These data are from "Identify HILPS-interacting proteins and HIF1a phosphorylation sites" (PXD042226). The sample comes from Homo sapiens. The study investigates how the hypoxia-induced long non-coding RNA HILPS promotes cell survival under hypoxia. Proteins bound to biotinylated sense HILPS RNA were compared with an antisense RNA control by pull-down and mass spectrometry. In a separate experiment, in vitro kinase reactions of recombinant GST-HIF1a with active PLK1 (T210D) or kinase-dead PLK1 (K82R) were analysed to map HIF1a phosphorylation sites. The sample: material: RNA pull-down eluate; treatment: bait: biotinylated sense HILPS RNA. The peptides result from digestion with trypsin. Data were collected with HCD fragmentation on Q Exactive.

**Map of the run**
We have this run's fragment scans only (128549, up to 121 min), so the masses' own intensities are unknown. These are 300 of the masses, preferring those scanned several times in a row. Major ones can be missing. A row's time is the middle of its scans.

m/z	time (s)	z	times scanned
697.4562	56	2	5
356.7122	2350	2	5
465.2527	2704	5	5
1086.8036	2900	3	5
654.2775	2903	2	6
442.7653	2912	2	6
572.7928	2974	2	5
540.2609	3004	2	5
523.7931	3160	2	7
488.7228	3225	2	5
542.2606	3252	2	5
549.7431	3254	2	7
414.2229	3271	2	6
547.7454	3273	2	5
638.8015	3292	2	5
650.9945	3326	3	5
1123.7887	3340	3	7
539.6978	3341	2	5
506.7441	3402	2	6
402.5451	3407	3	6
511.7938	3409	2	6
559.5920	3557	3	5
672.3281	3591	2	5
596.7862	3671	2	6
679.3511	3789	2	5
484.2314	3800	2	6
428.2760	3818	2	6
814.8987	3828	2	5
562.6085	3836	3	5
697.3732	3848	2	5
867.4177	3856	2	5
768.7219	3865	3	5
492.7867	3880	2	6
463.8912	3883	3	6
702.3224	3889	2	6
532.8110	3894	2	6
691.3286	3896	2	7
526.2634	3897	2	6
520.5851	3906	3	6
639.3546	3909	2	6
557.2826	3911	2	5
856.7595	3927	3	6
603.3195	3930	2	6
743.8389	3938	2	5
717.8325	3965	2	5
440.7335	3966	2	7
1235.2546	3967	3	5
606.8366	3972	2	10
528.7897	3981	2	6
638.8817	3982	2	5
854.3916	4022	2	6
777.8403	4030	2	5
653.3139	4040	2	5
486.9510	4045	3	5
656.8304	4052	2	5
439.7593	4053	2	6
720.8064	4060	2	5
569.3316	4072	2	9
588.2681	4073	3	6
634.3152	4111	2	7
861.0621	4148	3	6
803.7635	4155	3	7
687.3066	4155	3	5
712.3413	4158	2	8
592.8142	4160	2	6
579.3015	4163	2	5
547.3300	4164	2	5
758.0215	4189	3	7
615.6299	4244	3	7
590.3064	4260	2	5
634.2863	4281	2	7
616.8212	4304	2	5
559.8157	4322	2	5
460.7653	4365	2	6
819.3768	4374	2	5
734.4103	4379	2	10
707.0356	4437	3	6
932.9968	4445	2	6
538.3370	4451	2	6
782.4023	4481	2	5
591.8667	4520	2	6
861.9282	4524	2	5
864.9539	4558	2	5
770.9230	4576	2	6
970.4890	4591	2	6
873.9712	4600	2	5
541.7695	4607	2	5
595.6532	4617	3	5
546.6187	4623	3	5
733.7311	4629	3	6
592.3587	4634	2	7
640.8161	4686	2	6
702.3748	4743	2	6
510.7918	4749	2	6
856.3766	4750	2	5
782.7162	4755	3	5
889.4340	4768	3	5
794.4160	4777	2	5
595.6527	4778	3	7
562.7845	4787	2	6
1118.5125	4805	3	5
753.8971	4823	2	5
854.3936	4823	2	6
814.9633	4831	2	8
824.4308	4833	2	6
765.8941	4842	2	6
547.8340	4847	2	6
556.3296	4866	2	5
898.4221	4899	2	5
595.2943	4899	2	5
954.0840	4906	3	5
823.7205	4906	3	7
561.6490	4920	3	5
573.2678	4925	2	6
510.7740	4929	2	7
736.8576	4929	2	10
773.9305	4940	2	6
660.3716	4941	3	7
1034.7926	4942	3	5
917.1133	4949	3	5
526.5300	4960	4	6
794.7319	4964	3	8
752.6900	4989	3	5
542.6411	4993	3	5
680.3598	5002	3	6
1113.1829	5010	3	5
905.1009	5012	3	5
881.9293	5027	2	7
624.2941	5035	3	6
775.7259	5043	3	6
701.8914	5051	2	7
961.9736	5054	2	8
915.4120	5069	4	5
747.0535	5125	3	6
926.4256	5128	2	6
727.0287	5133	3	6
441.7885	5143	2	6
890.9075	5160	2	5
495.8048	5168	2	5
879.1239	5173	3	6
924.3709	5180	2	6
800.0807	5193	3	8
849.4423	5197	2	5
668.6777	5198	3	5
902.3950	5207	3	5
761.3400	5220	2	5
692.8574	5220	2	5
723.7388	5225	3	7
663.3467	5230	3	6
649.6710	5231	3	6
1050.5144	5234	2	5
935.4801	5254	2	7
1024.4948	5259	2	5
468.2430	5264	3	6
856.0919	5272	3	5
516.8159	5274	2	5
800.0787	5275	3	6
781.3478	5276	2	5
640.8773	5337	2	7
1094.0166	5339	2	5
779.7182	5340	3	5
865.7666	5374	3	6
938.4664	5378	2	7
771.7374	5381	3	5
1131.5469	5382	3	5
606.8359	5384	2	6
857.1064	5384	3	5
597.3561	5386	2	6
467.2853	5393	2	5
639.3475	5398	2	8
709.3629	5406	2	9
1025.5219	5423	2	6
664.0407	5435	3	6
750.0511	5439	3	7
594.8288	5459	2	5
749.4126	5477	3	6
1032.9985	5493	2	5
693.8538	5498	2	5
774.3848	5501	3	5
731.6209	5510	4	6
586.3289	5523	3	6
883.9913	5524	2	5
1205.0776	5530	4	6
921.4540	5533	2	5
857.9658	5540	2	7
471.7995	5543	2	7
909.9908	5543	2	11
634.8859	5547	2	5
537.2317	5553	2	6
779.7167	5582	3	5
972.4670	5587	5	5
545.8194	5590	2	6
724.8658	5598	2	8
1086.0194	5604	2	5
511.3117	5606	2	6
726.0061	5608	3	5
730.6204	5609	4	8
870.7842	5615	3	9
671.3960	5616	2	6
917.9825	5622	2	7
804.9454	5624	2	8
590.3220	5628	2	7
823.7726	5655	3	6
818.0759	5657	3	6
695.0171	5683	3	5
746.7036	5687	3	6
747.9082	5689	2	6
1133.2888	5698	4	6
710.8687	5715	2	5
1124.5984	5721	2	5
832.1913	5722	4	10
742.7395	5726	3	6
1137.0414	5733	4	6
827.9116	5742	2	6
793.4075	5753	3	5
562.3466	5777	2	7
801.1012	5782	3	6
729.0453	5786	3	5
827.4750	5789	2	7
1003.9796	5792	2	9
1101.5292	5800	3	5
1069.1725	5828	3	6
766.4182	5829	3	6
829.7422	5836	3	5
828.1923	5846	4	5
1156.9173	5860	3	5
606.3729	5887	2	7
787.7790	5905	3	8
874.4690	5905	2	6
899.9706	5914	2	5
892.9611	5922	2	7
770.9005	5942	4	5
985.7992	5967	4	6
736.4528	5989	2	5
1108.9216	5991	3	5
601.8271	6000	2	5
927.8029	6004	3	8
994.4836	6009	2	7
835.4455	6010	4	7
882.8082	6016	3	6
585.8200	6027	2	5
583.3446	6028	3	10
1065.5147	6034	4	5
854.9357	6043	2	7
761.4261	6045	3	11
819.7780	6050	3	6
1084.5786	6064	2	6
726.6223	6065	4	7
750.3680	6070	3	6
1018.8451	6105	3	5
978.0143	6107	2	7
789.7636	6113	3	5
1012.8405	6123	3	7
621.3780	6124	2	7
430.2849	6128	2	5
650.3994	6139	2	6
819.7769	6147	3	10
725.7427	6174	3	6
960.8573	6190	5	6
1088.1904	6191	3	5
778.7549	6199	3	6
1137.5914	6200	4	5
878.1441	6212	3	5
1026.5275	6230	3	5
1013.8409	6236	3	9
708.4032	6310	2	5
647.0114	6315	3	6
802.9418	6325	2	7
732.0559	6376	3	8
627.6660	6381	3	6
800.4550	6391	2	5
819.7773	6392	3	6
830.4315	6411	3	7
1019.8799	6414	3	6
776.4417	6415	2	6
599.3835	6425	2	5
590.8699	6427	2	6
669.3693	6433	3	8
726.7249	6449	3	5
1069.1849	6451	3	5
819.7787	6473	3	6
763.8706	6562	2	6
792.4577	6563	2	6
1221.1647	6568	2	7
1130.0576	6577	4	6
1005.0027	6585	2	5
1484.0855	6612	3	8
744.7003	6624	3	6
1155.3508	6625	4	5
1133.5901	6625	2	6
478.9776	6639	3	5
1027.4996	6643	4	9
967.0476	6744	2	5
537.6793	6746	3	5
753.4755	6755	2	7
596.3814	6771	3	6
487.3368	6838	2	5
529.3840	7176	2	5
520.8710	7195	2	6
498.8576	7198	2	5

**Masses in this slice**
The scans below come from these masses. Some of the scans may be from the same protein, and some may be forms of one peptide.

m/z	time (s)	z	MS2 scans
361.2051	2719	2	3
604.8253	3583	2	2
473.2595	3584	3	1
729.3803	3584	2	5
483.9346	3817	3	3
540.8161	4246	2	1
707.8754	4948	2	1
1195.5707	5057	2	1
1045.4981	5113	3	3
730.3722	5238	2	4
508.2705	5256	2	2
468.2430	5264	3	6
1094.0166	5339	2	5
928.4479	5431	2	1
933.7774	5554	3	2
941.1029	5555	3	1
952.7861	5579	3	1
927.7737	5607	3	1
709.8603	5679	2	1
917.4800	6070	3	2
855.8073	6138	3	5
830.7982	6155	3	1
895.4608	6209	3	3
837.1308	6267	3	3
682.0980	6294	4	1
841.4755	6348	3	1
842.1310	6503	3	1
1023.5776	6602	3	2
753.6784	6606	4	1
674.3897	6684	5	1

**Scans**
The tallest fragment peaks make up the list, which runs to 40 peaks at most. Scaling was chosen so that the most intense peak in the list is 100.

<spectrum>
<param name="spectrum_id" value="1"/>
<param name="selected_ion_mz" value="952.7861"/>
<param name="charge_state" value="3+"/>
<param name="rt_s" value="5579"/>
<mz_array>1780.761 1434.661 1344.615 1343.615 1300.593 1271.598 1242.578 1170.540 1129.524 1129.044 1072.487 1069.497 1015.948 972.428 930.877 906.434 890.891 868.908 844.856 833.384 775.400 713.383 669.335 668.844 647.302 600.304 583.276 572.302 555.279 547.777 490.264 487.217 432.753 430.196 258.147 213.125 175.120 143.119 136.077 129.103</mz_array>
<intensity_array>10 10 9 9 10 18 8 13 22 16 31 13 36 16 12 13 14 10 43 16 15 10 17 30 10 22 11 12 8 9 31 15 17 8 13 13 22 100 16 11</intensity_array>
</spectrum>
Peptide: (cam)-LSDGGLLLSYDGSSYTTYMKEEVDR
How sure: strong
Source protein: Acetyl-CoA carboxylase 1 (ACACA, Q13085)
Fragment assignments:
m/z 136.077: Y immonium
m/z 143.119: a1
m/z 175.120: y1
m/z 258.147: b2
m/z 430.196: b4
m/z 487.217: b5
m/z 572.302: a6
m/z 600.304: b6
m/z 647.302: y5
m/z 713.383: b7
m/z 775.400: y6
m/z 833.384: y14^2
m/z 890.891: y15^2
m/z 906.434: y7
m/z 972.428: y16^2
m/z 1015.948: y17^2
m/z 1069.497: y8
m/z 1072.487: y18^2
m/z 1170.540: y9
m/z 1242.578: y22^2
m/z 1271.598: y10
m/z 1343.615: y24^2
m/z 1434.661: y11
m/z 1780.761: y15

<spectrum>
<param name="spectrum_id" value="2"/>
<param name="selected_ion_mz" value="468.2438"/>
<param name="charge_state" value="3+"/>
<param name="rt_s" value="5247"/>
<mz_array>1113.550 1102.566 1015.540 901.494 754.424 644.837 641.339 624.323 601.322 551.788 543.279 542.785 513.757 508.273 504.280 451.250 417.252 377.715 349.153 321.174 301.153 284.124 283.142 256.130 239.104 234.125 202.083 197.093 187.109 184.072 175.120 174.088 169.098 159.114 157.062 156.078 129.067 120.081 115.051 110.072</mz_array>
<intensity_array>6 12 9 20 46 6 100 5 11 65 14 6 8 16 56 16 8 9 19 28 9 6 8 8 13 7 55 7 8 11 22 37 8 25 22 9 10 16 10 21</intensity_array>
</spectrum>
Peptide: NSVSNFLHSLER
How sure: very strong
Source protein: Acetyl-CoA carboxylase 1 (ACACA, Q13085)
Fragment assignments:
m/z 110.072: H immonium
m/z 120.081: F immonium
m/z 159.114: SV-28 internal
m/z 169.098: SV-18 internal
m/z 174.088: a2
m/z 175.120: y1
m/z 184.072: b2-18
m/z 187.109: SV internal
m/z 202.083: b2
m/z 283.142: b3-18
m/z 284.124: b3-17
m/z 301.153: b3
m/z 321.174: y5^2
m/z 349.153: SNF internal
m/z 377.715: y6^2
m/z 417.252: y3
m/z 451.250: y7^2
m/z 504.280: y4
m/z 508.273: y8^2
m/z 542.785: y9-18^2
m/z 543.279: y9-17^2
m/z 551.788: y9^2
m/z 601.322: y10^2
m/z 641.339: y5
m/z 644.837: y11^2
m/z 754.424: y6
m/z 901.494: y7
m/z 1015.540: y8
m/z 1102.566: y9

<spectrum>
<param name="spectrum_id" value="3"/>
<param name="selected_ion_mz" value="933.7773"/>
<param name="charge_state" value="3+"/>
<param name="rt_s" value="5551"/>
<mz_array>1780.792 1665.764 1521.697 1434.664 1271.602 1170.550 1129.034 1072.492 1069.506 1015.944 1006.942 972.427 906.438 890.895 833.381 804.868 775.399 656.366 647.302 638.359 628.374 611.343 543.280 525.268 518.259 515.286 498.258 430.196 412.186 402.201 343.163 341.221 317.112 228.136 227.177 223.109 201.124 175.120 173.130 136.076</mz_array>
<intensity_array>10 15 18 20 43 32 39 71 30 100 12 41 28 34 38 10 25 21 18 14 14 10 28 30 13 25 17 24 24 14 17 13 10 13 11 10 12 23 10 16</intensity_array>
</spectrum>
Against scan 1, the neutral mass is about 57.03 Da lighter. The peaks in common include that scan's y10, y11, y14^2, y15, y15^2, y16^2, y17^2 and y18^2. Moved by the same mass: scan 1's b2 to 201.124, b5 to 430.196, b6 to 543.280, b7 to 656.366.
Peptide: LSDGGLLLSYDGSSYTTYMKEEVDR
How sure: very strong
Source protein: Acetyl-CoA carboxylase 1 (ACACA, Q13085)
Fragment assignments:
m/z 136.076: Y immonium
m/z 173.130: a2
m/z 175.120: y1
m/z 201.124: b2
m/z 227.177: LL internal
m/z 228.136: GGL internal
m/z 317.112: SDGG internal
m/z 341.221: GGLL internal
m/z 343.163: DGGL internal
m/z 402.201: a5
m/z 412.186: b5-18
m/z 430.196: b5
m/z 515.286: a6
m/z 518.259: y4
m/z 525.268: b6-18
m/z 543.280: b6
m/z 628.374: a7
m/z 638.359: b7-18
m/z 647.302: y5
m/z 656.366: b7
m/z 775.399: y6
m/z 804.868: y13^2
m/z 833.381: y14^2
m/z 890.895: y15^2
m/z 906.438: y7
m/z 972.427: y16^2
m/z 1006.942: y17-18^2
m/z 1015.944: y17^2
m/z 1069.506: y8
m/z 1072.492: y18^2
m/z 1129.034: y19^2
m/z 1170.550: y9
m/z 1271.602: y10
m/z 1434.664: y11
m/z 1521.697: y12
m/z 1665.764: y14
m/z 1780.792: y15

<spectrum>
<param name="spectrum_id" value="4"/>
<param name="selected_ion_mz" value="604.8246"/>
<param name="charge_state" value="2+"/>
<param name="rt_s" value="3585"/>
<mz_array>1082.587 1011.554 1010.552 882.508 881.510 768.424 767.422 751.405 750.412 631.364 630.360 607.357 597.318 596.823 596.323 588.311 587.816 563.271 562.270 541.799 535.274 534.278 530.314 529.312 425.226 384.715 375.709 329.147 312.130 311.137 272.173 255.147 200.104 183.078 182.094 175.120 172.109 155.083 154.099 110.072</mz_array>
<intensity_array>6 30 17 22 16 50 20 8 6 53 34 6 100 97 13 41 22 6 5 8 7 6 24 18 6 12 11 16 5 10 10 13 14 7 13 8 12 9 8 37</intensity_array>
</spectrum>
Peptide: QAELHTGSLPR
How sure: very strong
Source protein: Acetyl-CoA carboxylase 1 (ACACA, Q13085)
Fragment assignments:
m/z 110.072: H immonium
m/z 172.109: a2
m/z 175.120: y1
m/z 182.094: b2-18
m/z 183.078: b2-17
m/z 200.104: b2
m/z 255.147: y2-17
m/z 272.173: y2
m/z 311.137: b3-18
m/z 329.147: b3
m/z 529.312: y5
m/z 562.270: b5-17
m/z 630.360: y6
m/z 767.422: y7

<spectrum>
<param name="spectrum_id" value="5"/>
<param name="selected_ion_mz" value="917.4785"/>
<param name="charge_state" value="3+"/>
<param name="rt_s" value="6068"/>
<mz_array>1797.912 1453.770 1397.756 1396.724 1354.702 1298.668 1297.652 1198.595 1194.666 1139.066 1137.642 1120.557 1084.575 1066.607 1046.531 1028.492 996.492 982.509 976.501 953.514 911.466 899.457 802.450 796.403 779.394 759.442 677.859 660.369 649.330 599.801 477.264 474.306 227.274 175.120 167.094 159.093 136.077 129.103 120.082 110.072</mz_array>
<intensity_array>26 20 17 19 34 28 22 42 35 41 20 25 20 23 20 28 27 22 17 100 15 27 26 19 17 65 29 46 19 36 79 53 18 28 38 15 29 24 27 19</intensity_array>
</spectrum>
Peptide: VQAERPDTMLGVVC(cam)GALH(cam)VADVSLR
How sure: strong
Source protein: Acetyl-CoA carboxylase 1 (ACACA, Q13085)
Fragment assignments:
m/z 110.072: H immonium
m/z 175.120: y1
m/z 474.306: y4
m/z 477.264: y8^2
m/z 599.801: b11^2
m/z 649.330: b12^2
m/z 660.369: y6
m/z 677.859: y12^2
m/z 759.442: y7
m/z 796.403: b7
m/z 899.457: b17^2
m/z 911.466: p-18^3
m/z 953.514: y8
m/z 996.492: b18^2
m/z 1028.492: b9
m/z 1066.607: y9
m/z 1137.642: y10
m/z 1139.066: b21^2
m/z 1194.666: y11
m/z 1198.595: b11
m/z 1297.652: b12
m/z 1354.702: y12
m/z 1396.724: b13
m/z 1453.770: y13
m/z 1797.912: b17

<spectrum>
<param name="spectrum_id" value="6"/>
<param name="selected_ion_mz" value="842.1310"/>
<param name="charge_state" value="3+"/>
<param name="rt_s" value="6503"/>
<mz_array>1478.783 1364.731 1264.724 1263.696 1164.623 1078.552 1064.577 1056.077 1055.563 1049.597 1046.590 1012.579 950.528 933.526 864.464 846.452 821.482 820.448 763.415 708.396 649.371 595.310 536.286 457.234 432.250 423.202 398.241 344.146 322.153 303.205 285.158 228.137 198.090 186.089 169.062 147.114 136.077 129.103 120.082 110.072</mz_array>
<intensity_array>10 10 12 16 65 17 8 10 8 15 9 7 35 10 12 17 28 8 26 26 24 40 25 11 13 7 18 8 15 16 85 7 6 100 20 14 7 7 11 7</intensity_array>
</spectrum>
Peptide: GQVLPAH(ox)TLLNTVDVELIYEGVK
How sure: weak
Also possible: GQVLP(ox)AHTLLNTVDVELIYEGVK, very weak
Same sequence; the site is what is uncertain.
Source protein: Acetyl-CoA carboxylase 1 (ACACA, Q13085), if the peptide is right
Fragment assignments (top candidate):
m/z 110.072: H immonium
m/z 129.103: y1-18
m/z 136.077: Y immonium
m/z 147.114: y1
m/z 169.062: b2-17
m/z 186.089: b2
m/z 228.137: QV internal
m/z 285.158: b3
m/z 303.205: y3
m/z 322.153: PAH(ox) internal
m/z 344.146: DVE internal
m/z 398.241: b4
m/z 423.202: PAH(ox)T internal
m/z 432.250: y4
m/z 457.234: DVEL internal
m/z 536.286: PAH(ox)TL internal
m/z 595.310: y5
m/z 649.371: PAH(ox)TLL internal
m/z 708.396: y6
m/z 820.448: b8
m/z 821.482: y7
m/z 933.526: b9
m/z 950.528: y8
m/z 1049.597: y9
m/z 1055.563: y19-17^2
m/z 1164.623: y10
m/z 1263.696: y11
m/z 1364.731: y12
m/z 1478.783: y13

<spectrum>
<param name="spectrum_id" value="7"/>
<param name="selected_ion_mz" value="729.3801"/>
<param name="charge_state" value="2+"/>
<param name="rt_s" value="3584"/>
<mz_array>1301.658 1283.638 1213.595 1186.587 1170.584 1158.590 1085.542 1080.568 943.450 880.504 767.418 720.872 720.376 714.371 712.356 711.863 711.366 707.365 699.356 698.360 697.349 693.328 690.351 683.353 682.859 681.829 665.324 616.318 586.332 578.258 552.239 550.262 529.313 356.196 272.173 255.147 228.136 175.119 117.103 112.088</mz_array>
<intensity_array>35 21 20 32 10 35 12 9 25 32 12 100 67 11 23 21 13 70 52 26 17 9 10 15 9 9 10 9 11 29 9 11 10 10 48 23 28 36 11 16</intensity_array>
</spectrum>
Against scan 4, this peptide measures about 249.11 Da heavier. Shared peaks include scan 4's y1, y2, y5 and y7. Shifted by that mass: that scan's b3 to 578.258 (b5 here).
Peptide: VQQAELHTGSLPR, carrying a sodium ion in place of a proton (+21.982 Da) at an undetermined site
How sure: strong
Source protein: Acetyl-CoA carboxylase 1 (ACACA, Q13085)
Fragment assignments:
m/z 112.088: R-17 immonium
m/z 175.119: y1
m/z 228.136: b2
m/z 255.147: y2-17
m/z 272.173: y2
m/z 356.196: b3
m/z 529.313: y5
m/z 550.262: a5
m/z 578.258: b5
m/z 720.376: p-18^2
m/z 720.872: p-17^2
m/z 767.418: y7
m/z 880.504: y8
m/z 1085.542: y10-17
m/z 1158.590: a11
m/z 1186.587: b11
m/z 1213.595: y11-17
m/z 1283.638: b12

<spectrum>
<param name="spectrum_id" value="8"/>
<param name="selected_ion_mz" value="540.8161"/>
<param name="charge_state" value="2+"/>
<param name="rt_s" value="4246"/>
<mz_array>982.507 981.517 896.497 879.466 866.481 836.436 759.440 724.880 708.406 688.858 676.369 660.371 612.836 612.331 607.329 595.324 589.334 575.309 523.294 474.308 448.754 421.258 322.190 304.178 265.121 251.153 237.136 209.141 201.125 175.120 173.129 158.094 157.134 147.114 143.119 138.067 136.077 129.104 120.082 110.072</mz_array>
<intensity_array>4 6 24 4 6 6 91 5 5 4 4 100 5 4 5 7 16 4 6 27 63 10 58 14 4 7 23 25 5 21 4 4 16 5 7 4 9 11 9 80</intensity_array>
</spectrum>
Against scan 5, the neutral mass is about 1669.80 Da lighter. The peaks in common include that scan's y1, y4, y6 and y7.
Peptide: ALHVADVSLR
How sure: very strong
Source protein: Acetyl-CoA carboxylase 1 (ACACA, Q13085)
Fragment assignments:
m/z 110.072: H immonium
m/z 157.134: a2
m/z 158.094: y1-17
m/z 173.129: SL-28 internal
m/z 175.120: y1
m/z 201.125: SL internal
m/z 209.141: HV-28 internal
m/z 237.136: HV internal
m/z 251.153: LH internal
m/z 304.178: b3-18
m/z 322.190: b3
m/z 421.258: b4
m/z 448.754: y8^2
m/z 474.308: y4
m/z 589.334: y5
m/z 607.329: b6
m/z 660.371: y6
m/z 759.440: y7
m/z 879.466: y8-17
m/z 896.497: y8

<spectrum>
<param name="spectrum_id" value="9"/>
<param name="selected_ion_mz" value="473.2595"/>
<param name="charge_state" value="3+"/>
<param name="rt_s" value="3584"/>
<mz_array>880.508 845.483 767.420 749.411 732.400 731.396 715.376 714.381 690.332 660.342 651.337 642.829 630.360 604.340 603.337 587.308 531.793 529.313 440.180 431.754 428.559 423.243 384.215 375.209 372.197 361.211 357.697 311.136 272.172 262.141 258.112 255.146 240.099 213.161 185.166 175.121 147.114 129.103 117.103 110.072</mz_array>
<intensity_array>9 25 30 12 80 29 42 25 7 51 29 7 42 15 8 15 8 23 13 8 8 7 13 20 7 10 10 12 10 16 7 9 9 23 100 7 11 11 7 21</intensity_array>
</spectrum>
Compared with scan 7, this peptide measures about 39.99 Da lighter. Recurring here: that scan's y1, y2, y5, y7 and y8.
Peptide: VQQAE(-h2o)LHTGSLPR
How sure: strong
Source protein: Acetyl-CoA carboxylase 1 (ACACA, Q13085)
Fragment assignments:
m/z 110.072: H immonium
m/z 175.121: y1
m/z 255.146: y2-17
m/z 272.172: y2
m/z 311.136: QAE(-h2o) internal
m/z 375.209: y7-18^2
m/z 384.215: y7^2
m/z 431.754: y8-18^2
m/z 529.313: y5
m/z 531.793: y10^2
m/z 587.308: y11-17^2
m/z 630.360: y6
m/z 651.337: y12-17^2
m/z 749.411: y7-18
m/z 767.420: y7
m/z 880.508: y8

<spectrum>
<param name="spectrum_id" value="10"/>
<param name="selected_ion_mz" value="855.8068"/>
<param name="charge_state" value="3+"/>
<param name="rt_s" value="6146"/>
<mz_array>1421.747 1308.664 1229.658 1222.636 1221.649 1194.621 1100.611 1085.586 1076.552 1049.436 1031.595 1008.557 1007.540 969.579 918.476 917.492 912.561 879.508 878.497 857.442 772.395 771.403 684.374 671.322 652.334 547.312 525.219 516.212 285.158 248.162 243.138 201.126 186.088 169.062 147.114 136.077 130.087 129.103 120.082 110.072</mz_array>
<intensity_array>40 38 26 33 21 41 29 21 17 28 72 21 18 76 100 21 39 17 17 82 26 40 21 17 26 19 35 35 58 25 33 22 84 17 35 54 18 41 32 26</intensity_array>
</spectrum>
Peptide: GQVLPAHTLLNTVDVELIYE(cam)GVK
How sure: very weak
Source protein: Acetyl-CoA carboxylase 1 (ACACA, Q13085), if the peptide is right
Fragment assignments:
m/z 110.072: H immonium
m/z 129.103: y1-18
m/z 130.087: y1-17
m/z 136.077: Y immonium
m/z 147.114: y1
m/z 169.062: b2-17
m/z 186.088: b2
m/z 285.158: b3
m/z 652.334: y5
m/z 878.497: y7
m/z 879.508: y7 M+1
m/z 1007.540: y8
m/z 1221.649: y10
m/z 1421.747: y12

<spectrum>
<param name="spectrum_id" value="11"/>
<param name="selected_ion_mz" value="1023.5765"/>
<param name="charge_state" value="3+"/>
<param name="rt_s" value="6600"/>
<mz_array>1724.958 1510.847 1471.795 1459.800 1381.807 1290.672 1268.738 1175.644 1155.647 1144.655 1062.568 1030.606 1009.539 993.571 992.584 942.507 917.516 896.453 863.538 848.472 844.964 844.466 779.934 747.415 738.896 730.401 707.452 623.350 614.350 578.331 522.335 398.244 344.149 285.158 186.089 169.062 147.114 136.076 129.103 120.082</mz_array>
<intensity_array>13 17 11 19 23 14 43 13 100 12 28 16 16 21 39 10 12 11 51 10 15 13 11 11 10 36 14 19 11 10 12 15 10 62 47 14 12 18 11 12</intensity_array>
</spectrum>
Peptide: GQVLPAHTLLNTVDVELIYEGVK(cam)YVLK
How sure: strong
Source protein: Acetyl-CoA carboxylase 1 (ACACA, Q13085)
Fragment assignments:
m/z 129.103: y1-18
m/z 136.076: Y immonium
m/z 147.114: y1
m/z 169.062: b2-17
m/z 186.089: b2
m/z 285.158: b3
m/z 344.149: DVE internal
m/z 398.244: b4
m/z 522.335: y4
m/z 578.331: y9^2
m/z 614.350: b12-18^2
m/z 623.350: b12^2
m/z 707.452: y5
m/z 730.401: b14^2
m/z 747.415: y12-17^2
m/z 779.934: b15^2
m/z 844.466: b16^2
m/z 844.964: b16^2 M+1
m/z 863.538: y7
m/z 917.516: b9
m/z 992.584: y8
m/z 1030.606: b10
m/z 1144.655: b11
m/z 1155.647: y9
m/z 1268.738: y10
m/z 1381.807: y11
m/z 1459.800: b14
m/z 1510.847: y12
m/z 1724.958: y14

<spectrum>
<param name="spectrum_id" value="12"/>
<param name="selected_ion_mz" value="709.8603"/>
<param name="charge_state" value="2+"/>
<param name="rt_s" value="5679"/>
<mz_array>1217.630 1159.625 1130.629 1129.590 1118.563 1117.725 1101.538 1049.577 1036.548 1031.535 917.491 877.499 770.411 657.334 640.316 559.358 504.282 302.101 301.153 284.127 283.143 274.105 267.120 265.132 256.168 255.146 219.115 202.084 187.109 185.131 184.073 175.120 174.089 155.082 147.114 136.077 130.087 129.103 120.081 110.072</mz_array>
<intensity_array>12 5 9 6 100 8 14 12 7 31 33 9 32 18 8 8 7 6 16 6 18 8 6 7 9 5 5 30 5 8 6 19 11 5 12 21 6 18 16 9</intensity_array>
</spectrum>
Relative to scan 2, the neutral mass is about 16.00 Da heavier. Shared peaks include that scan's b2, b3, y1 and y4. Shifted by that mass: scan 2's y5 to 657.334, y6 to 770.411, y7 to 917.491, y8 to 1031.535, y9 to 1118.563.
Peptide: NSVSNFLH(ox)SLER
How sure: strong
Source protein: Acetyl-CoA carboxylase 1 (ACACA, Q13085)
Fragment assignments:
m/z 110.072: H immonium
m/z 120.081: F immonium
m/z 174.089: a2
m/z 175.120: y1
m/z 184.073: b2-18
m/z 187.109: SV internal
m/z 202.084: b2
m/z 283.143: b3-18
m/z 284.127: b3-17
m/z 301.153: b3
m/z 504.282: y4
m/z 640.316: y5-17
m/z 657.334: y5
m/z 770.411: y6
m/z 917.491: y7
m/z 1031.535: y8
m/z 1101.538: y9-17
m/z 1118.563: y9
m/z 1217.630: y10

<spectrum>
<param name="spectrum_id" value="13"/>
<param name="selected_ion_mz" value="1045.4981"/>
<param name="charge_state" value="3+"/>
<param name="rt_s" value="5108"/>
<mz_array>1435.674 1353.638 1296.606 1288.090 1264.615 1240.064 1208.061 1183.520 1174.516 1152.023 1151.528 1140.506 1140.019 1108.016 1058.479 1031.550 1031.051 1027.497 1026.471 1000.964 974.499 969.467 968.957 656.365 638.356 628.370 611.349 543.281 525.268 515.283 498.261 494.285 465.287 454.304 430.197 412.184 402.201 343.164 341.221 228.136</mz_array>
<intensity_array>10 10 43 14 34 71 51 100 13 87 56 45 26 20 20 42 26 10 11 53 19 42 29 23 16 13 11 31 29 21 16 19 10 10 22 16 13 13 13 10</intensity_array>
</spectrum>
Against scan 3, the neutral mass is about 335.16 Da heavier. Shared peaks include scan 3's b5, b6 and b7. Moved by the same mass, divided by the ion's charge: scan 3's y14^2 to 1000.964 (y16^2 here), y15^2 to 1058.479 (y17^2 here), y16^2 to 1140.019 (y18^2 here), y17^2 to 1183.520 (y19^2 here), y18^2 to 1240.064 (y20^2 here).
Peptide: LSDGGLLLSYDGSSYTTYM(ox)KEEVDRYR
How sure: strong
Source protein: Acetyl-CoA carboxylase 1 (ACACA, Q13085)
Fragment assignments:
m/z 228.136: GGL internal
m/z 341.221: GGLL internal
m/z 343.164: DGGL internal
m/z 402.201: a5
m/z 412.184: b5-18
m/z 430.197: b5
m/z 494.285: y3
m/z 515.283: a6
m/z 525.268: b6-18
m/z 543.281: b6
m/z 628.370: a7
m/z 638.356: b7-18
m/z 656.365: b7
m/z 968.957: y16-64^2
m/z 969.467: y16-64^2 M+1
m/z 1000.964: y16^2
m/z 1026.471: y17-64^2
m/z 1058.479: y17^2
m/z 1140.019: y18^2
m/z 1151.528: y19-64^2
m/z 1152.023: y19-64^2 M+1
m/z 1174.516: y19-18^2
m/z 1183.520: y19^2
m/z 1208.061: y20-64^2
m/z 1240.064: y20^2
m/z 1264.615: y21-64^2
m/z 1288.090: y21-17^2
m/z 1296.606: y21^2

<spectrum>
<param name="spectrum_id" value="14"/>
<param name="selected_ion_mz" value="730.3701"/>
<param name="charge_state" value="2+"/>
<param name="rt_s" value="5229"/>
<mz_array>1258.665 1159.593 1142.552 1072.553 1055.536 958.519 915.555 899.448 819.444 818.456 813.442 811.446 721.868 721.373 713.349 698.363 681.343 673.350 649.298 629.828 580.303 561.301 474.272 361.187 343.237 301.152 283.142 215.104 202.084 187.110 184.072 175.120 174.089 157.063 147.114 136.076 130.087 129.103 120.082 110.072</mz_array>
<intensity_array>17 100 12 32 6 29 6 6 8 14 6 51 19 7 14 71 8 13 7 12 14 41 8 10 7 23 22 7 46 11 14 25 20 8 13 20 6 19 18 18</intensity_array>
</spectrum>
Compared with scan 2, the neutral mass is about 57.02 Da heavier. Recurring here: scan 2's b2, b3 and y1. Shifted by that mass: scan 2's y3 to 474.272, y4 to 561.301, y5 to 698.363, y6 to 811.446, y7 to 958.519.
Peptide: NSVSNFLHSLE(cam)R
How sure: strong
Source protein: Acetyl-CoA carboxylase 1 (ACACA, Q13085)
Fragment assignments:
m/z 110.072: H immonium
m/z 120.082: F immonium
m/z 174.089: a2
m/z 175.120: y1
m/z 184.072: b2-18
m/z 187.110: SV internal
m/z 202.084: b2
m/z 283.142: b3-18
m/z 301.152: b3
m/z 361.187: y2
m/z 474.272: y3
m/z 561.301: y4
m/z 580.303: y9^2
m/z 629.828: y10^2
m/z 649.298: b6
m/z 673.350: y11^2
m/z 681.343: y5-17
m/z 698.363: y5
m/z 721.373: p-18^2
m/z 721.868: p-17^2
m/z 811.446: y6
m/z 899.448: b8
m/z 958.519: y7
m/z 1055.536: y8-17
m/z 1072.553: y8
m/z 1142.552: y9-17
m/z 1159.593: y9
m/z 1258.665: y10

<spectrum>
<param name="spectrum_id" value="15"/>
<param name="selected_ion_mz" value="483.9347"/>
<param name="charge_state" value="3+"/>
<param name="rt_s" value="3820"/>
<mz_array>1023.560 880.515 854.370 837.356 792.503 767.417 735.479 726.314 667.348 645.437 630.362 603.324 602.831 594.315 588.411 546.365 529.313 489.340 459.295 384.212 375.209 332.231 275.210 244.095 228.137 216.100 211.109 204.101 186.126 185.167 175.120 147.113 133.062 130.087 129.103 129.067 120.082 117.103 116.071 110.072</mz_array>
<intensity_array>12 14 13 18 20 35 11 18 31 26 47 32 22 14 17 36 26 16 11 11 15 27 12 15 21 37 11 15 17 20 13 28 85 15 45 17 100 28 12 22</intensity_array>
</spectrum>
Compared with scan 7, the neutral mass is about 7.96 Da lighter. Recurring here: that scan's b2, y1, y5, y7 and y8.
Peptide: VQQAE(me)LHTGSLPR
How sure: strong
Source protein: Acetyl-CoA carboxylase 1 (ACACA, Q13085)
Fragment assignments:
m/z 110.072: H immonium
m/z 175.120: y1
m/z 211.109: b2-17
m/z 228.137: b2
m/z 375.209: y7-18^2
m/z 384.212: y7^2
m/z 529.313: y5
m/z 602.831: y11-18^2
m/z 603.324: y11-17^2
m/z 630.362: y6
m/z 667.348: y12-17^2
m/z 767.417: y7
m/z 880.515: y8
m/z 1023.560: y9

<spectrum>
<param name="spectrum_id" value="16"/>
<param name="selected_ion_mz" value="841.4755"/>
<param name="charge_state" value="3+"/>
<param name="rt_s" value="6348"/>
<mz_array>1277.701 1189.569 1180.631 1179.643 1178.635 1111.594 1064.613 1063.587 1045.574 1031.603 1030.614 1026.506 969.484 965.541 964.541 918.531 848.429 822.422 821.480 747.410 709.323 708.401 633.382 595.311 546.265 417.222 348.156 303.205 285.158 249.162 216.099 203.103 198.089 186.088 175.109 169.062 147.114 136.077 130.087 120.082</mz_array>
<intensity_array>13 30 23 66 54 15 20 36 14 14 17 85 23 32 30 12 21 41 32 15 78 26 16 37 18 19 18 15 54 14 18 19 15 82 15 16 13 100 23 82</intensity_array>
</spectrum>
Against scan 11, the neutral mass is about 546.30 Da lighter. Recurring here: that scan's b2, b3, b10 and y1. Moved by the same mass: scan 11's y12 to 964.541 (y8 here), y14 to 1178.635 (y10 here).
Peptide: GQVLPAHTLLNTVDVE(me)LIYEGVK
How sure: strong
Source protein: Acetyl-CoA carboxylase 1 (ACACA, Q13085)
Fragment assignments:
m/z 130.087: y1-17
m/z 136.077: Y immonium
m/z 147.114: y1
m/z 169.062: b2-17
m/z 186.088: b2
m/z 198.089: NT-18 internal
m/z 216.099: NT internal
m/z 285.158: b3
m/z 303.205: y3
m/z 595.311: y5
m/z 708.401: y6
m/z 821.480: y7
m/z 964.541: y8
m/z 965.541: y8 M+1
m/z 1030.614: b10
m/z 1178.635: y10
m/z 1179.643: b22-18^2
m/z 1277.701: y11

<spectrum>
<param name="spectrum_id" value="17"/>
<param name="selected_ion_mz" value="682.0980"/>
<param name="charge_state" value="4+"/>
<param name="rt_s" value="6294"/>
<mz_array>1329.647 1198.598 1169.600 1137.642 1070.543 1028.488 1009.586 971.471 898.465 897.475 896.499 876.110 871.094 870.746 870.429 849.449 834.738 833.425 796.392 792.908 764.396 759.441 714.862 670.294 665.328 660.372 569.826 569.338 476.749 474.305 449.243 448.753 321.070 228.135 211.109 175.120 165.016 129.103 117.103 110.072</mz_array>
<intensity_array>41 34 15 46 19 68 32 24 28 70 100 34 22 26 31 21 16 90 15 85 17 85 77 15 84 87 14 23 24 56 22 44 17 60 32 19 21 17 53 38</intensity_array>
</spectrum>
Peptide: not identified

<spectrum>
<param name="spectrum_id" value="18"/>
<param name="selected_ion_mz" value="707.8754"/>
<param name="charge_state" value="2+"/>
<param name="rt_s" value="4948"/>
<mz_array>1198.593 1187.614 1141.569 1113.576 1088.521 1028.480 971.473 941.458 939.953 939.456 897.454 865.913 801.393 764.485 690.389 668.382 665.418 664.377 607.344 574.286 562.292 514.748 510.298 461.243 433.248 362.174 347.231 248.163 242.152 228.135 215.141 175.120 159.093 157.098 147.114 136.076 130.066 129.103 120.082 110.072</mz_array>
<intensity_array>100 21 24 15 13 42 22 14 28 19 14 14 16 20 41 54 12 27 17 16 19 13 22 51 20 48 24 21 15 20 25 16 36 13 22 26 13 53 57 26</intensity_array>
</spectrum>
Peptide: VQAERPDTMLGVV
How sure: moderate
Source protein: Acetyl-CoA carboxylase 1 (ACACA, Q13085), if the peptide is right
Fragment assignments:
m/z 228.135: b2
m/z 514.748: b9^2
m/z 897.454: b8
m/z 1028.480: b9
m/z 1113.576: a10
m/z 1141.569: b10
m/z 1187.614: y11
m/z 1198.593: b11

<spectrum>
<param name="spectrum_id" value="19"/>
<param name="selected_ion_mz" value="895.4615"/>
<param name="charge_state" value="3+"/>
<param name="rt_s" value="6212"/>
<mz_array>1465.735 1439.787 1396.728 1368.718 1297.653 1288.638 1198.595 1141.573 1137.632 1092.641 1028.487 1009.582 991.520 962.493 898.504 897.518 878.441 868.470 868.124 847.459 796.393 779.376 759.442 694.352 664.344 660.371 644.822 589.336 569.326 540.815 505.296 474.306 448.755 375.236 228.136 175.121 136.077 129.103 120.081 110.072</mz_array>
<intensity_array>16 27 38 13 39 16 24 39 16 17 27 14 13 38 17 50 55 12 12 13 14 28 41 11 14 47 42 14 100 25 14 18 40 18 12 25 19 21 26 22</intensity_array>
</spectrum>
Relative to scan 5, this peptide measures about 66.05 Da lighter. Recurring here: scan 5's b9, b11, b12, b13, y1, y4, y6 and y7. Shifted by that mass, divided by the ion's charge: scan 5's y12 to 1288.638, y12^2 to 644.822.
Peptide: VQAERPDTMLGVVC(triox)GALHVADVSLR
How sure: strong
Source protein: Acetyl-CoA carboxylase 1 (ACACA, Q13085)
Fragment assignments:
m/z 110.072: H immonium
m/z 175.121: y1
m/z 228.136: b2
m/z 375.236: y3
m/z 448.755: y8^2
m/z 474.306: y4
m/z 505.296: y9^2
m/z 540.815: y10^2
m/z 569.326: y11^2
m/z 589.336: y5
m/z 644.822: y12^2
m/z 660.371: y6
m/z 664.344: b6-17
m/z 694.352: y13^2
m/z 759.442: y7
m/z 779.376: b7-17
m/z 796.393: b7
m/z 1009.582: y9
m/z 1028.487: b9
m/z 1137.632: y11
m/z 1141.573: b10
m/z 1198.595: b11
m/z 1288.638: y12
m/z 1297.653: b12
m/z 1396.728: b13

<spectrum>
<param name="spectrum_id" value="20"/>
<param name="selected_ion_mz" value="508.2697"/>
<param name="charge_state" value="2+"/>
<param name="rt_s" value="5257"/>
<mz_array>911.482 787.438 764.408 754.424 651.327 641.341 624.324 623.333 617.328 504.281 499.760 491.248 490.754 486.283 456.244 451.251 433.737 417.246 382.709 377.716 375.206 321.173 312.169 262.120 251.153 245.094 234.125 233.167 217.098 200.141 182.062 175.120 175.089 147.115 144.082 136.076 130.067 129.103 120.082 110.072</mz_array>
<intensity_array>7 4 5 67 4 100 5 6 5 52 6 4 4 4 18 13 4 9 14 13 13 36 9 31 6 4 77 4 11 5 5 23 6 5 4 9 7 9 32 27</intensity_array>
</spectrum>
Compared with scan 2, this peptide measures about 387.18 Da lighter. Recurring here: that scan's y1, y3, y4, y5, y5^2, y6, y6^2 and y7^2.
Peptide: NFLHSLER
How sure: very strong
Source protein: Acetyl-CoA carboxylase 1 (ACACA, Q13085)
Fragment assignments:
m/z 110.072: H immonium
m/z 120.082: F immonium
m/z 175.120: y1
m/z 234.125: a2
m/z 245.094: b2-17
m/z 251.153: LH internal
m/z 262.120: b2
m/z 312.169: y5-18^2
m/z 321.173: y5^2
m/z 375.206: b3
m/z 377.716: y6^2
m/z 417.246: y3
m/z 451.251: y7^2
m/z 499.760: p-17^2
m/z 504.281: y4
m/z 623.333: y5-18
m/z 641.341: y5
m/z 754.424: y6

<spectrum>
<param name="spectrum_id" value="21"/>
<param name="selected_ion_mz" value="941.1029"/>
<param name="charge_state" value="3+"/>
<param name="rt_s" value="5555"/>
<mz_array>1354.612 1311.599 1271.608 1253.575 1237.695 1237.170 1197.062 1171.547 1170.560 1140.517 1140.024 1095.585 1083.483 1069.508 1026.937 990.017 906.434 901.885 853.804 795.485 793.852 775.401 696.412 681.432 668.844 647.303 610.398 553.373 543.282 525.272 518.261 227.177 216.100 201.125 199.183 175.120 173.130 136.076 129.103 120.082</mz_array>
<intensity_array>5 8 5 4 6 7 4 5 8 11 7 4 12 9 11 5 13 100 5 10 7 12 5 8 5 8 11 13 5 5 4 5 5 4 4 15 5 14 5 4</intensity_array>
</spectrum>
Against scan 3, the neutral mass is about 21.98 Da heavier. The peaks in common include scan 3's y1, y4, y5, y6, y7, y8, y9 and y10. Moved by the same mass, divided by the ion's charge: scan 3's y15^2 to 901.885, y17^2 to 1026.937, y18^2 to 1083.483, y19^2 to 1140.024.
Peptide: LSDGGLLLSYDGSSYTTYMKEEVDR with a sodium ion in place of a proton (+21.982 Da) (unlocalised)
How sure: strong
Source protein: Acetyl-CoA carboxylase 1 (ACACA, Q13085)
Fragment assignments:
m/z 136.076: Y immonium
m/z 173.130: a2
m/z 175.120: y1
m/z 199.183: LL-28 internal
m/z 201.125: b2
m/z 227.177: LL internal
m/z 518.261: y4
m/z 525.272: b6-18
m/z 543.282: b6
m/z 647.303: y5
m/z 775.401: y6
m/z 901.885: y15^2
m/z 906.434: y7
m/z 1026.937: y17^2
m/z 1069.508: y8
m/z 1083.483: y18^2
m/z 1140.024: y19^2
m/z 1140.517: y19^2 M+1
m/z 1170.560: y9
m/z 1253.575: y22^2
m/z 1271.608: y10
m/z 1354.612: y24^2

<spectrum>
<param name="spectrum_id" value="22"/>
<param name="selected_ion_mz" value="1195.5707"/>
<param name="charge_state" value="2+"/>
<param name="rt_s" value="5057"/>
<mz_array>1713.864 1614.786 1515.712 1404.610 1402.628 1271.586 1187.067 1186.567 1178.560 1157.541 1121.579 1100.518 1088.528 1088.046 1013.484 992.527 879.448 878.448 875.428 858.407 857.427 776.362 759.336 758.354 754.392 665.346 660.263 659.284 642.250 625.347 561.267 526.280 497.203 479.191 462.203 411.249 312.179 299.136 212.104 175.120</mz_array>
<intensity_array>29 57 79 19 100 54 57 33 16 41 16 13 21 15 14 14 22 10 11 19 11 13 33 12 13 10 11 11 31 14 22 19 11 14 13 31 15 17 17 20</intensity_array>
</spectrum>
Peptide: QSPNSYVVIMNGSC(cam)VEVDVHR
How sure: very strong
Source protein: Acetyl-CoA carboxylase 1 (ACACA, Q13085)
Fragment assignments:
m/z 175.120: y1
m/z 212.104: PN internal
m/z 299.136: SPN internal
m/z 312.179: y2
m/z 411.249: y3
m/z 462.203: PNSY internal
m/z 497.203: b5-17
m/z 526.280: y4
m/z 561.267: PNSYV internal
m/z 625.347: y5
m/z 659.284: b6-18
m/z 660.263: b6-17
m/z 754.392: y6
m/z 758.354: y13^2
m/z 759.336: b7-17
m/z 776.362: b7
m/z 857.427: y15^2
m/z 858.407: b8-17
m/z 875.428: b8
m/z 1013.484: y8
m/z 1100.518: y9
m/z 1157.541: y10
m/z 1186.567: p-18^2
m/z 1187.067: p-17^2
m/z 1271.586: y11
m/z 1402.628: y12
m/z 1515.712: y13
m/z 1614.786: y14
m/z 1713.864: y15

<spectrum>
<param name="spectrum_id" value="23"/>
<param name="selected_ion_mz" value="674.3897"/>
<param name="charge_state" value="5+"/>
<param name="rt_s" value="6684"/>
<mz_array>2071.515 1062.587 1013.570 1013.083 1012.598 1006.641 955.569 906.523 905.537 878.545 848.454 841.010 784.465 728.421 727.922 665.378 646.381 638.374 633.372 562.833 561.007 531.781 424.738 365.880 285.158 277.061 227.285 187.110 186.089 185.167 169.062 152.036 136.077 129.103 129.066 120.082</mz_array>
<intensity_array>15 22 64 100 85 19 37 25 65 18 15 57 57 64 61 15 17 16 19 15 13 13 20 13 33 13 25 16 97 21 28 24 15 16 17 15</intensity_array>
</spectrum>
Relative to scan 11, the neutral mass is about 299.20 Da heavier. Shared peaks include that scan's b2 and b3. Shifted by that mass, divided by the ion's charge: scan 11's y5 to 1006.641 (y8 here), y9^2 to 727.922 (y12^2 here).
Peptide: GQVLPAHTLLNTVDVELIYEGVKYVLKVTR
How sure: strong
Source protein: Acetyl-CoA carboxylase 1 (ACACA, Q13085)
Fragment assignments:
m/z 136.077: Y immonium
m/z 169.062: b2-17
m/z 186.089: b2
m/z 285.158: b3
m/z 561.007: y14^3
m/z 633.372: PAHTLL internal
m/z 646.381: y11^2
m/z 727.922: y12^2
m/z 728.421: y12^2 M+1
m/z 784.465: y13^2
m/z 841.010: y14^2
m/z 878.545: y7
m/z 905.537: y15^2
m/z 1006.641: y8
m/z 1012.598: b10-18
m/z 1013.570: b10-17

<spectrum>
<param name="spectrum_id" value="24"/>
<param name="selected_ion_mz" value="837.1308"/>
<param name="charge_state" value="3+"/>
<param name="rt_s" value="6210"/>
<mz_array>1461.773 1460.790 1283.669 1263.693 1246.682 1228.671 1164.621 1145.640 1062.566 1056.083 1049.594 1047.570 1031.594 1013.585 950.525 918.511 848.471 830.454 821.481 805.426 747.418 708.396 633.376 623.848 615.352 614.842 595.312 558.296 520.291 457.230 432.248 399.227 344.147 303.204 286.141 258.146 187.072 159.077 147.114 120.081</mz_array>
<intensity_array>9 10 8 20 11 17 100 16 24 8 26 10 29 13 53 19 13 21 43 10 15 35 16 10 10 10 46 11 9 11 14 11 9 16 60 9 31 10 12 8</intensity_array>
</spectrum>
Compared with scan 16, the neutral mass is about 13.03 Da lighter. Recurring here: scan 16's y1, y3, y5, y6 and y7.
Peptide: GQ(deam)VLPAHTLLNTVDVELIYEGVK
How sure: very strong
Source protein: Acetyl-CoA carboxylase 1 (ACACA, Q13085)
Fragment assignments:
m/z 147.114: y1
m/z 159.077: a2
m/z 187.072: b2
m/z 258.146: a3
m/z 286.141: b3
m/z 303.204: y3
m/z 344.147: DVE internal
m/z 399.227: b4
m/z 432.248: y4
m/z 457.230: DVEL internal
m/z 520.291: PAHTL internal
m/z 595.312: y5
m/z 614.842: b12-18^2
m/z 623.848: b12^2
m/z 633.376: PAHTLL internal
m/z 708.396: y6
m/z 805.426: b8
m/z 821.481: y7
m/z 918.511: b9
m/z 950.525: y8
m/z 1013.585: b10-18
m/z 1031.594: b10
m/z 1047.570: y19-17^2
m/z 1049.594: y9
m/z 1056.083: y19^2
m/z 1145.640: b11
m/z 1164.621: y10
m/z 1228.671: b12-18
m/z 1246.682: b12
m/z 1263.693: y11
m/z 1460.790: b14

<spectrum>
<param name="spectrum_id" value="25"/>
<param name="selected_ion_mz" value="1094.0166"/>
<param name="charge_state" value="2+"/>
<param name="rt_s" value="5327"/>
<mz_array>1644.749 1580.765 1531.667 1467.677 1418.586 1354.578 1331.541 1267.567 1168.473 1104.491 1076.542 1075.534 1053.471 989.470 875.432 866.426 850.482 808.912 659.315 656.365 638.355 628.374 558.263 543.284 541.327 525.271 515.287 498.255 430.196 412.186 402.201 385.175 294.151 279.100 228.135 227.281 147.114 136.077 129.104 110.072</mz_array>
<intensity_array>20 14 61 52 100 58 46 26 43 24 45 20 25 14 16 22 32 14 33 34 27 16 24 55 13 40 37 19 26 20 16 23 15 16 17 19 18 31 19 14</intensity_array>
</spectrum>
Compared with scan 13, the neutral mass is about 947.45 Da lighter. Recurring here: scan 13's b5, b6 and b7.
Peptide: LSDGGLLLSYDGSSYTTYM(ox)K
How sure: very strong
Source protein: Acetyl-CoA carboxylase 1 (ACACA, Q13085)
Fragment assignments:
m/z 129.104: y1-18
m/z 136.077: Y immonium
m/z 147.114: y1
m/z 228.135: GGL internal
m/z 279.100: YD internal
m/z 294.151: y2
m/z 402.201: a5
m/z 412.186: b5-18
m/z 430.196: b5
m/z 515.287: a6
m/z 525.271: b6-18
m/z 543.284: b6
m/z 558.263: y4
m/z 628.374: a7
m/z 638.355: b7-18
m/z 656.365: b7
m/z 659.315: y5
m/z 989.470: y9-64
m/z 1053.471: y9
m/z 1104.491: y10-64
m/z 1168.473: y10
m/z 1331.541: y11
m/z 1418.586: y12
m/z 1467.677: y13-64
m/z 1531.667: y13
m/z 1580.765: y14-64
m/z 1644.749: y14

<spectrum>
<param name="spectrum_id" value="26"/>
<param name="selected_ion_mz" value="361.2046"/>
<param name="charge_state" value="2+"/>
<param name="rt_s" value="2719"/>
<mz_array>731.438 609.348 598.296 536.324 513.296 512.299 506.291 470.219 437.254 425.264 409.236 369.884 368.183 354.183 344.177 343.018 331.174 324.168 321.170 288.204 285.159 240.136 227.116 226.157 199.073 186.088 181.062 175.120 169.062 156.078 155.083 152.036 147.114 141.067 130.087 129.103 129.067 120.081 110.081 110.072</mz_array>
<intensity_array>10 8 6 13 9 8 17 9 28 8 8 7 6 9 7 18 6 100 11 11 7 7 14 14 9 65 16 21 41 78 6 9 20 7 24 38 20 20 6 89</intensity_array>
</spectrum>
Peptide: GQVLPAH
How sure: very strong
Source protein: Acetyl-CoA carboxylase 1 (ACACA, Q13085)
Fragment assignments:
m/z 110.072: H immonium
m/z 156.078: y1
m/z 169.062: b2-17
m/z 186.088: b2
m/z 227.116: y2
m/z 285.159: b3
m/z 324.168: y3
m/z 437.254: y4
m/z 536.324: y5

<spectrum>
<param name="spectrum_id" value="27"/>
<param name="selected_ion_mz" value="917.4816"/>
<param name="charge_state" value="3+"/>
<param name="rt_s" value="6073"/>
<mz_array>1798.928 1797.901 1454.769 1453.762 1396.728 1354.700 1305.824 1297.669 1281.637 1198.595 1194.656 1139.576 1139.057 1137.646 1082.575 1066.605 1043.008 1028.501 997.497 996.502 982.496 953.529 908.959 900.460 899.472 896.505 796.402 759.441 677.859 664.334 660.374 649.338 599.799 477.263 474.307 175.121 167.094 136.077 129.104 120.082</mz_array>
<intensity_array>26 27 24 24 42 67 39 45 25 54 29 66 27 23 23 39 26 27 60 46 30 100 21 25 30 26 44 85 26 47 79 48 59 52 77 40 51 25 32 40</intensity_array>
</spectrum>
Same precursor as scan 5 and at about the same time. The peaks in common include that scan's y8, y8^2, y9, y10, y11, y12, y12^2 and y13.
Peptide: VQAERPDTMLGVVC(cam)GALH(cam)VADVSLR
How sure: strong
Source protein: Acetyl-CoA carboxylase 1 (ACACA, Q13085)
Fragment assignments:
m/z 175.121: y1
m/z 474.307: y4
m/z 477.263: y8^2
m/z 599.799: b11^2
m/z 649.338: b12^2
m/z 660.374: y6
m/z 664.334: b6-17
m/z 677.859: y12^2
m/z 759.441: y7
m/z 796.402: b7
m/z 899.472: b17^2
m/z 953.529: y8
m/z 996.502: b18^2
m/z 1028.501: b9
m/z 1066.605: y9
m/z 1137.646: y10
m/z 1139.057: b21^2
m/z 1194.656: y11
m/z 1198.595: b11
m/z 1297.669: b12
m/z 1354.700: y12
m/z 1396.728: b13
m/z 1453.762: y13
m/z 1454.769: y13 M+1
m/z 1797.901: b17

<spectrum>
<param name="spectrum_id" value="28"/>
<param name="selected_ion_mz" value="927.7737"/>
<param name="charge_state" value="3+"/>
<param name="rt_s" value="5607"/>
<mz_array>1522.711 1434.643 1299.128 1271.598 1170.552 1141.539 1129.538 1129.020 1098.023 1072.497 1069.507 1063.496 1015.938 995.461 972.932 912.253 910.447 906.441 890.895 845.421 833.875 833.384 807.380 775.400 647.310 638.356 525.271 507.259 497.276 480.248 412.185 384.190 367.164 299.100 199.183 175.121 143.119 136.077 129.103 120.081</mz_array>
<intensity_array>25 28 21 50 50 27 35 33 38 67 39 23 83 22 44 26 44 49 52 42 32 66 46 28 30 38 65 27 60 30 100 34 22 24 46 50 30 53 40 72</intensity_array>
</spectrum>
Compared with scan 3, the neutral mass is about 18.01 Da lighter. Recurring here: scan 3's y8, y9, y10, y14^2, y15^2, y17^2, y18^2 and y19^2. Moved by the same mass: scan 3's b5 to 412.185, b6 to 525.271, b7 to 638.356.
Peptide: LSD(-h2o)GGLLLSYDGSSYTTYMKEEVDR
How sure: moderate
Also possible: LS(-h2o)DGGLLLSYDGSSYTTYMKEEVDR, very weak
Same sequence; the site is what is uncertain.
Source protein: Acetyl-CoA carboxylase 1 (ACACA, Q13085)
Fragment assignments (top candidate):
m/z 136.077: Y immonium
m/z 175.121: y1
m/z 299.100: SD(-h2o)GG internal
m/z 384.190: a5
m/z 412.185: b5
m/z 497.276: a6
m/z 507.259: b6-18
m/z 525.271: b6
m/z 638.356: b7
m/z 647.310: y5
m/z 775.400: y6
m/z 833.384: y14^2
m/z 890.895: y15^2
m/z 906.441: y7
m/z 1015.938: y17^2
m/z 1063.496: y18-18^2
m/z 1069.507: y8
m/z 1072.497: y18^2
m/z 1129.020: y19^2
m/z 1170.552: y9
m/z 1271.598: y10

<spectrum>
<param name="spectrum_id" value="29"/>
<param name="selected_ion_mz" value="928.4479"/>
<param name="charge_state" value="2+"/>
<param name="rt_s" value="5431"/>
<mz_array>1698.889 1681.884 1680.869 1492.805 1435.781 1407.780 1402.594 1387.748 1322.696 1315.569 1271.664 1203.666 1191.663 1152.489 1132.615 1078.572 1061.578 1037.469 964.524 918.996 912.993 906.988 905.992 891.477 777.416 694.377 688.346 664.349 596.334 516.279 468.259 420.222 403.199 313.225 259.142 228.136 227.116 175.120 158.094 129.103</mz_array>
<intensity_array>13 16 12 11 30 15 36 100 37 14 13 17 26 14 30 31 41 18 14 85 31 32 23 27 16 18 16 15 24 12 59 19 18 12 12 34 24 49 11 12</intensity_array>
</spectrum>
Peptide: GGLLLSYDGSSYTTYMK
How sure: strong
Source protein: Acetyl-CoA carboxylase 1 (ACACA, Q13085)
Fragment assignments:
m/z 129.103: y1-18
m/z 228.136: b3
m/z 1037.469: y9
m/z 1152.489: y10
m/z 1315.569: y11
m/z 1402.594: y12

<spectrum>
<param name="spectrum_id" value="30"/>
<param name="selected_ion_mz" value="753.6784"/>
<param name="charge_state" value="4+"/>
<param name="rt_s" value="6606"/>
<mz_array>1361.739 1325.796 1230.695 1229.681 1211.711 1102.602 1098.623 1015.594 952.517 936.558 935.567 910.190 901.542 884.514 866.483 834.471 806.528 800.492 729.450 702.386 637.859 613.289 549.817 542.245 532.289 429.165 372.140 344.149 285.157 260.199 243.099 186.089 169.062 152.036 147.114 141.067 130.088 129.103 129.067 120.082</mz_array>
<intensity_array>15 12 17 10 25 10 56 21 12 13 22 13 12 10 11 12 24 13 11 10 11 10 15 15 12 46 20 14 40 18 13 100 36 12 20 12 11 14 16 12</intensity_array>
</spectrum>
Relative to scan 11, the neutral mass is about 57.02 Da lighter. Shared peaks include that scan's b2, b3 and y1. Shifted by that mass, divided by the ion's charge: that scan's y8 to 935.567, y9 to 1098.623, y9^2 to 549.817, y10 to 1211.711.
Peptide: GQVLPAHTLLNTVDVELIYEGVKYVLK
How sure: strong
Source protein: Acetyl-CoA carboxylase 1 (ACACA, Q13085)
Fragment assignments:
m/z 129.103: y1-18
m/z 130.088: y1-17
m/z 147.114: y1
m/z 169.062: b2-17
m/z 186.089: b2
m/z 260.199: y2
m/z 285.157: b3
m/z 344.149: DVE internal
m/z 549.817: y9^2
m/z 834.471: y14^2
m/z 935.567: y8
m/z 1098.623: y9
m/z 1211.711: y10

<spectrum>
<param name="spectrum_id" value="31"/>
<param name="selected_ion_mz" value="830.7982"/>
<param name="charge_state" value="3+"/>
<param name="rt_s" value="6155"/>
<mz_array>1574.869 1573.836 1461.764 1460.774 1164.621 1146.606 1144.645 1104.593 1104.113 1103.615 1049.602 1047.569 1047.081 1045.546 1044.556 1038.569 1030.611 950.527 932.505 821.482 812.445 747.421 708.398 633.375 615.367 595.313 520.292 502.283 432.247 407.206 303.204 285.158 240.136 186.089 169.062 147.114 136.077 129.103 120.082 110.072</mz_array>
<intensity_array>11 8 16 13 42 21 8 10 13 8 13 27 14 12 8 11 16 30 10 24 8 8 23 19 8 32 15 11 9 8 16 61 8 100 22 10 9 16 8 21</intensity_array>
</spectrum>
Compared with scan 24, this peptide measures about 19.00 Da lighter. Recurring here: that scan's y3, y4, y5, y6, y7, y8, y9 and y10.
Peptide: GQVLPAHTLLNT(-h2o)VDVELIYEGVK
How sure: moderate
Also possible: GQVLPAHTLLNTVD(-h2o)VELIYEGVK, very weak
Same sequence; the site is what is uncertain.
Source protein: Acetyl-CoA carboxylase 1 (ACACA, Q13085)
Fragment assignments (top candidate):
m/z 110.072: H immonium
m/z 129.103: y1-18
m/z 136.077: Y immonium
m/z 147.114: y1
m/z 169.062: b2-17
m/z 186.089: b2
m/z 285.158: b3
m/z 303.204: y3
m/z 407.206: PAHT internal
m/z 432.247: y4
m/z 520.292: PAHTL internal
m/z 595.313: y5
m/z 633.375: PAHTLL internal
m/z 708.398: y6
m/z 821.482: y7
m/z 950.527: y8
m/z 1030.611: b10
m/z 1038.569: y19-17^2
m/z 1047.081: y19^2
m/z 1049.602: y9
m/z 1103.615: y20^2
m/z 1104.113: y20^2 M+1
m/z 1144.645: b11
m/z 1146.606: y10-18
m/z 1164.621: y10
m/z 1460.774: y13

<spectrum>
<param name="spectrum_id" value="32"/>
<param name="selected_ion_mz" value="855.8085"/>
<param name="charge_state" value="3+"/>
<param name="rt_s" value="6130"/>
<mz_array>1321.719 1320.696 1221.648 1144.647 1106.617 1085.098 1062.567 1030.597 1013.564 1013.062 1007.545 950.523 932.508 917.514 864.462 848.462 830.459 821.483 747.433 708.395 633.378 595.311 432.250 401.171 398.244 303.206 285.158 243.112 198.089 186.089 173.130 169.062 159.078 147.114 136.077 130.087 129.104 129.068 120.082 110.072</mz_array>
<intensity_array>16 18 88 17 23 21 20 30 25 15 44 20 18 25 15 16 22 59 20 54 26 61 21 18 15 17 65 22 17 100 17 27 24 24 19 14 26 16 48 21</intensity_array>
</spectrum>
Against scan 16, this peptide measures about 43.00 Da heavier. The peaks in common include scan 16's b2, b3, b10, y1, y3, y5, y6 and y7. Moved by the same mass: scan 16's y8 to 1007.545, y10 to 1221.648, y11 to 1320.696.
Peptide: GQVLPAHTLLNTVDVE(cam)LIYEGVK
How sure: moderate
Source protein: Acetyl-CoA carboxylase 1 (ACACA, Q13085), if the peptide is right
Fragment assignments:
m/z 110.072: H immonium
m/z 129.104: y1-18
m/z 130.087: y1-17
m/z 136.077: Y immonium
m/z 147.114: y1
m/z 169.062: b2-17
m/z 186.089: b2
m/z 285.158: b3
m/z 303.206: y3
m/z 398.244: b4
m/z 401.171: DVE(cam) internal
m/z 432.250: y4
m/z 595.311: y5
m/z 633.378: PAHTLL internal
m/z 708.395: y6
m/z 821.483: y7
m/z 864.462: b16-17^2
m/z 917.514: b9
m/z 1007.545: y8
m/z 1013.564: b10-17
m/z 1030.597: b10
m/z 1106.617: y9
m/z 1144.647: b11
m/z 1221.648: y10
m/z 1320.696: y11

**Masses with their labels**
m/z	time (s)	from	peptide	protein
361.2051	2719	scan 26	GQVLPAH	ACACA
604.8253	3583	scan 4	QAELHTGSLPR	ACACA
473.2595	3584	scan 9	VQQAE(-h2o)LHTGSLPR	ACACA
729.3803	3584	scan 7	VQQAELHTGSLPR + a sodium ion in place of a proton (+21.982 Da) (site open)	ACACA
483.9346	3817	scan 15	VQQAE(me)LHTGSLPR	ACACA
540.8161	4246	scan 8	ALHVADVSLR	ACACA
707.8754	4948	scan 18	VQAERPDTMLGVV (uncertain)	ACACA, if the peptide is right
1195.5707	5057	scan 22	QSPNSYVVIMNGSC(cam)VEVDVHR	ACACA
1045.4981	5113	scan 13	LSDGGLLLSYDGSSYTTYM(ox)KEEVDRYR	ACACA
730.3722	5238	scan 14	NSVSNFLHSLE(cam)R	ACACA
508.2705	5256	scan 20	NFLHSLER	ACACA
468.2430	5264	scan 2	NSVSNFLHSLER	ACACA
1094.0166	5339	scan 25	LSDGGLLLSYDGSSYTTYM(ox)K	ACACA
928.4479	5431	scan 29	GGLLLSYDGSSYTTYMK	ACACA
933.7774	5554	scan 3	LSDGGLLLSYDGSSYTTYMKEEVDR	ACACA
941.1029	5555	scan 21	LSDGGLLLSYDGSSYTTYMKEEVDR and a sodium ion in place of a proton (+21.982 Da), position not fixed by the fragments	ACACA
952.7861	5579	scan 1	(cam)-LSDGGLLLSYDGSSYTTYMKEEVDR	ACACA
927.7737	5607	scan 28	LSD(-h2o)GGLLLSYDGSSYTTYMKEEVDR (site uncertain)	ACACA
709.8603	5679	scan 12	NSVSNFLH(ox)SLER	ACACA
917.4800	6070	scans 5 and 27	VQAERPDTMLGVVC(cam)GALH(cam)VADVSLR	ACACA
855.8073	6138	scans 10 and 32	GQVLPAHTLLNTVDVE(cam)LIYEGVK (uncertain)	ACACA, if the peptide is right
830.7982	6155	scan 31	GQVLPAHTLLNT(-h2o)VDVELIYEGVK (site uncertain)	ACACA
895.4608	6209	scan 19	VQAERPDTMLGVVC(triox)GALHVADVSLR	ACACA
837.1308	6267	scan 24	GQ(deam)VLPAHTLLNTVDVELIYEGVK	ACACA
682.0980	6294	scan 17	unknown	-
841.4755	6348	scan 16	GQVLPAHTLLNTVDVE(me)LIYEGVK	ACACA
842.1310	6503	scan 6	GQVLPAH(ox)TLLNTVDVELIYEGVK (only a guess)	ACACA, if the peptide is right
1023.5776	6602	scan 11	GQVLPAHTLLNTVDVELIYEGVK(cam)YVLK	ACACA
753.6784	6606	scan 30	GQVLPAHTLLNTVDVELIYEGVKYVLK	ACACA
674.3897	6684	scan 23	GQVLPAHTLLNTVDVELIYEGVKYVLKVTR	ACACA

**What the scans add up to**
- Scans 1, 2, 3, 4, 5, 7, 8, 9, 11, 12, 13, 14, 15, 16, 19, 20, 21, 22, 23, 24, 25, 26, 27, 28, 29, 30 and 31: 15 peptides of Acetyl-CoA carboxylase 1 (ACACA, Q13085). These scans cover residues 621-735 and 826-838 of its 2346 residues. Scans 6, 10, 18 and 32 may belong here too.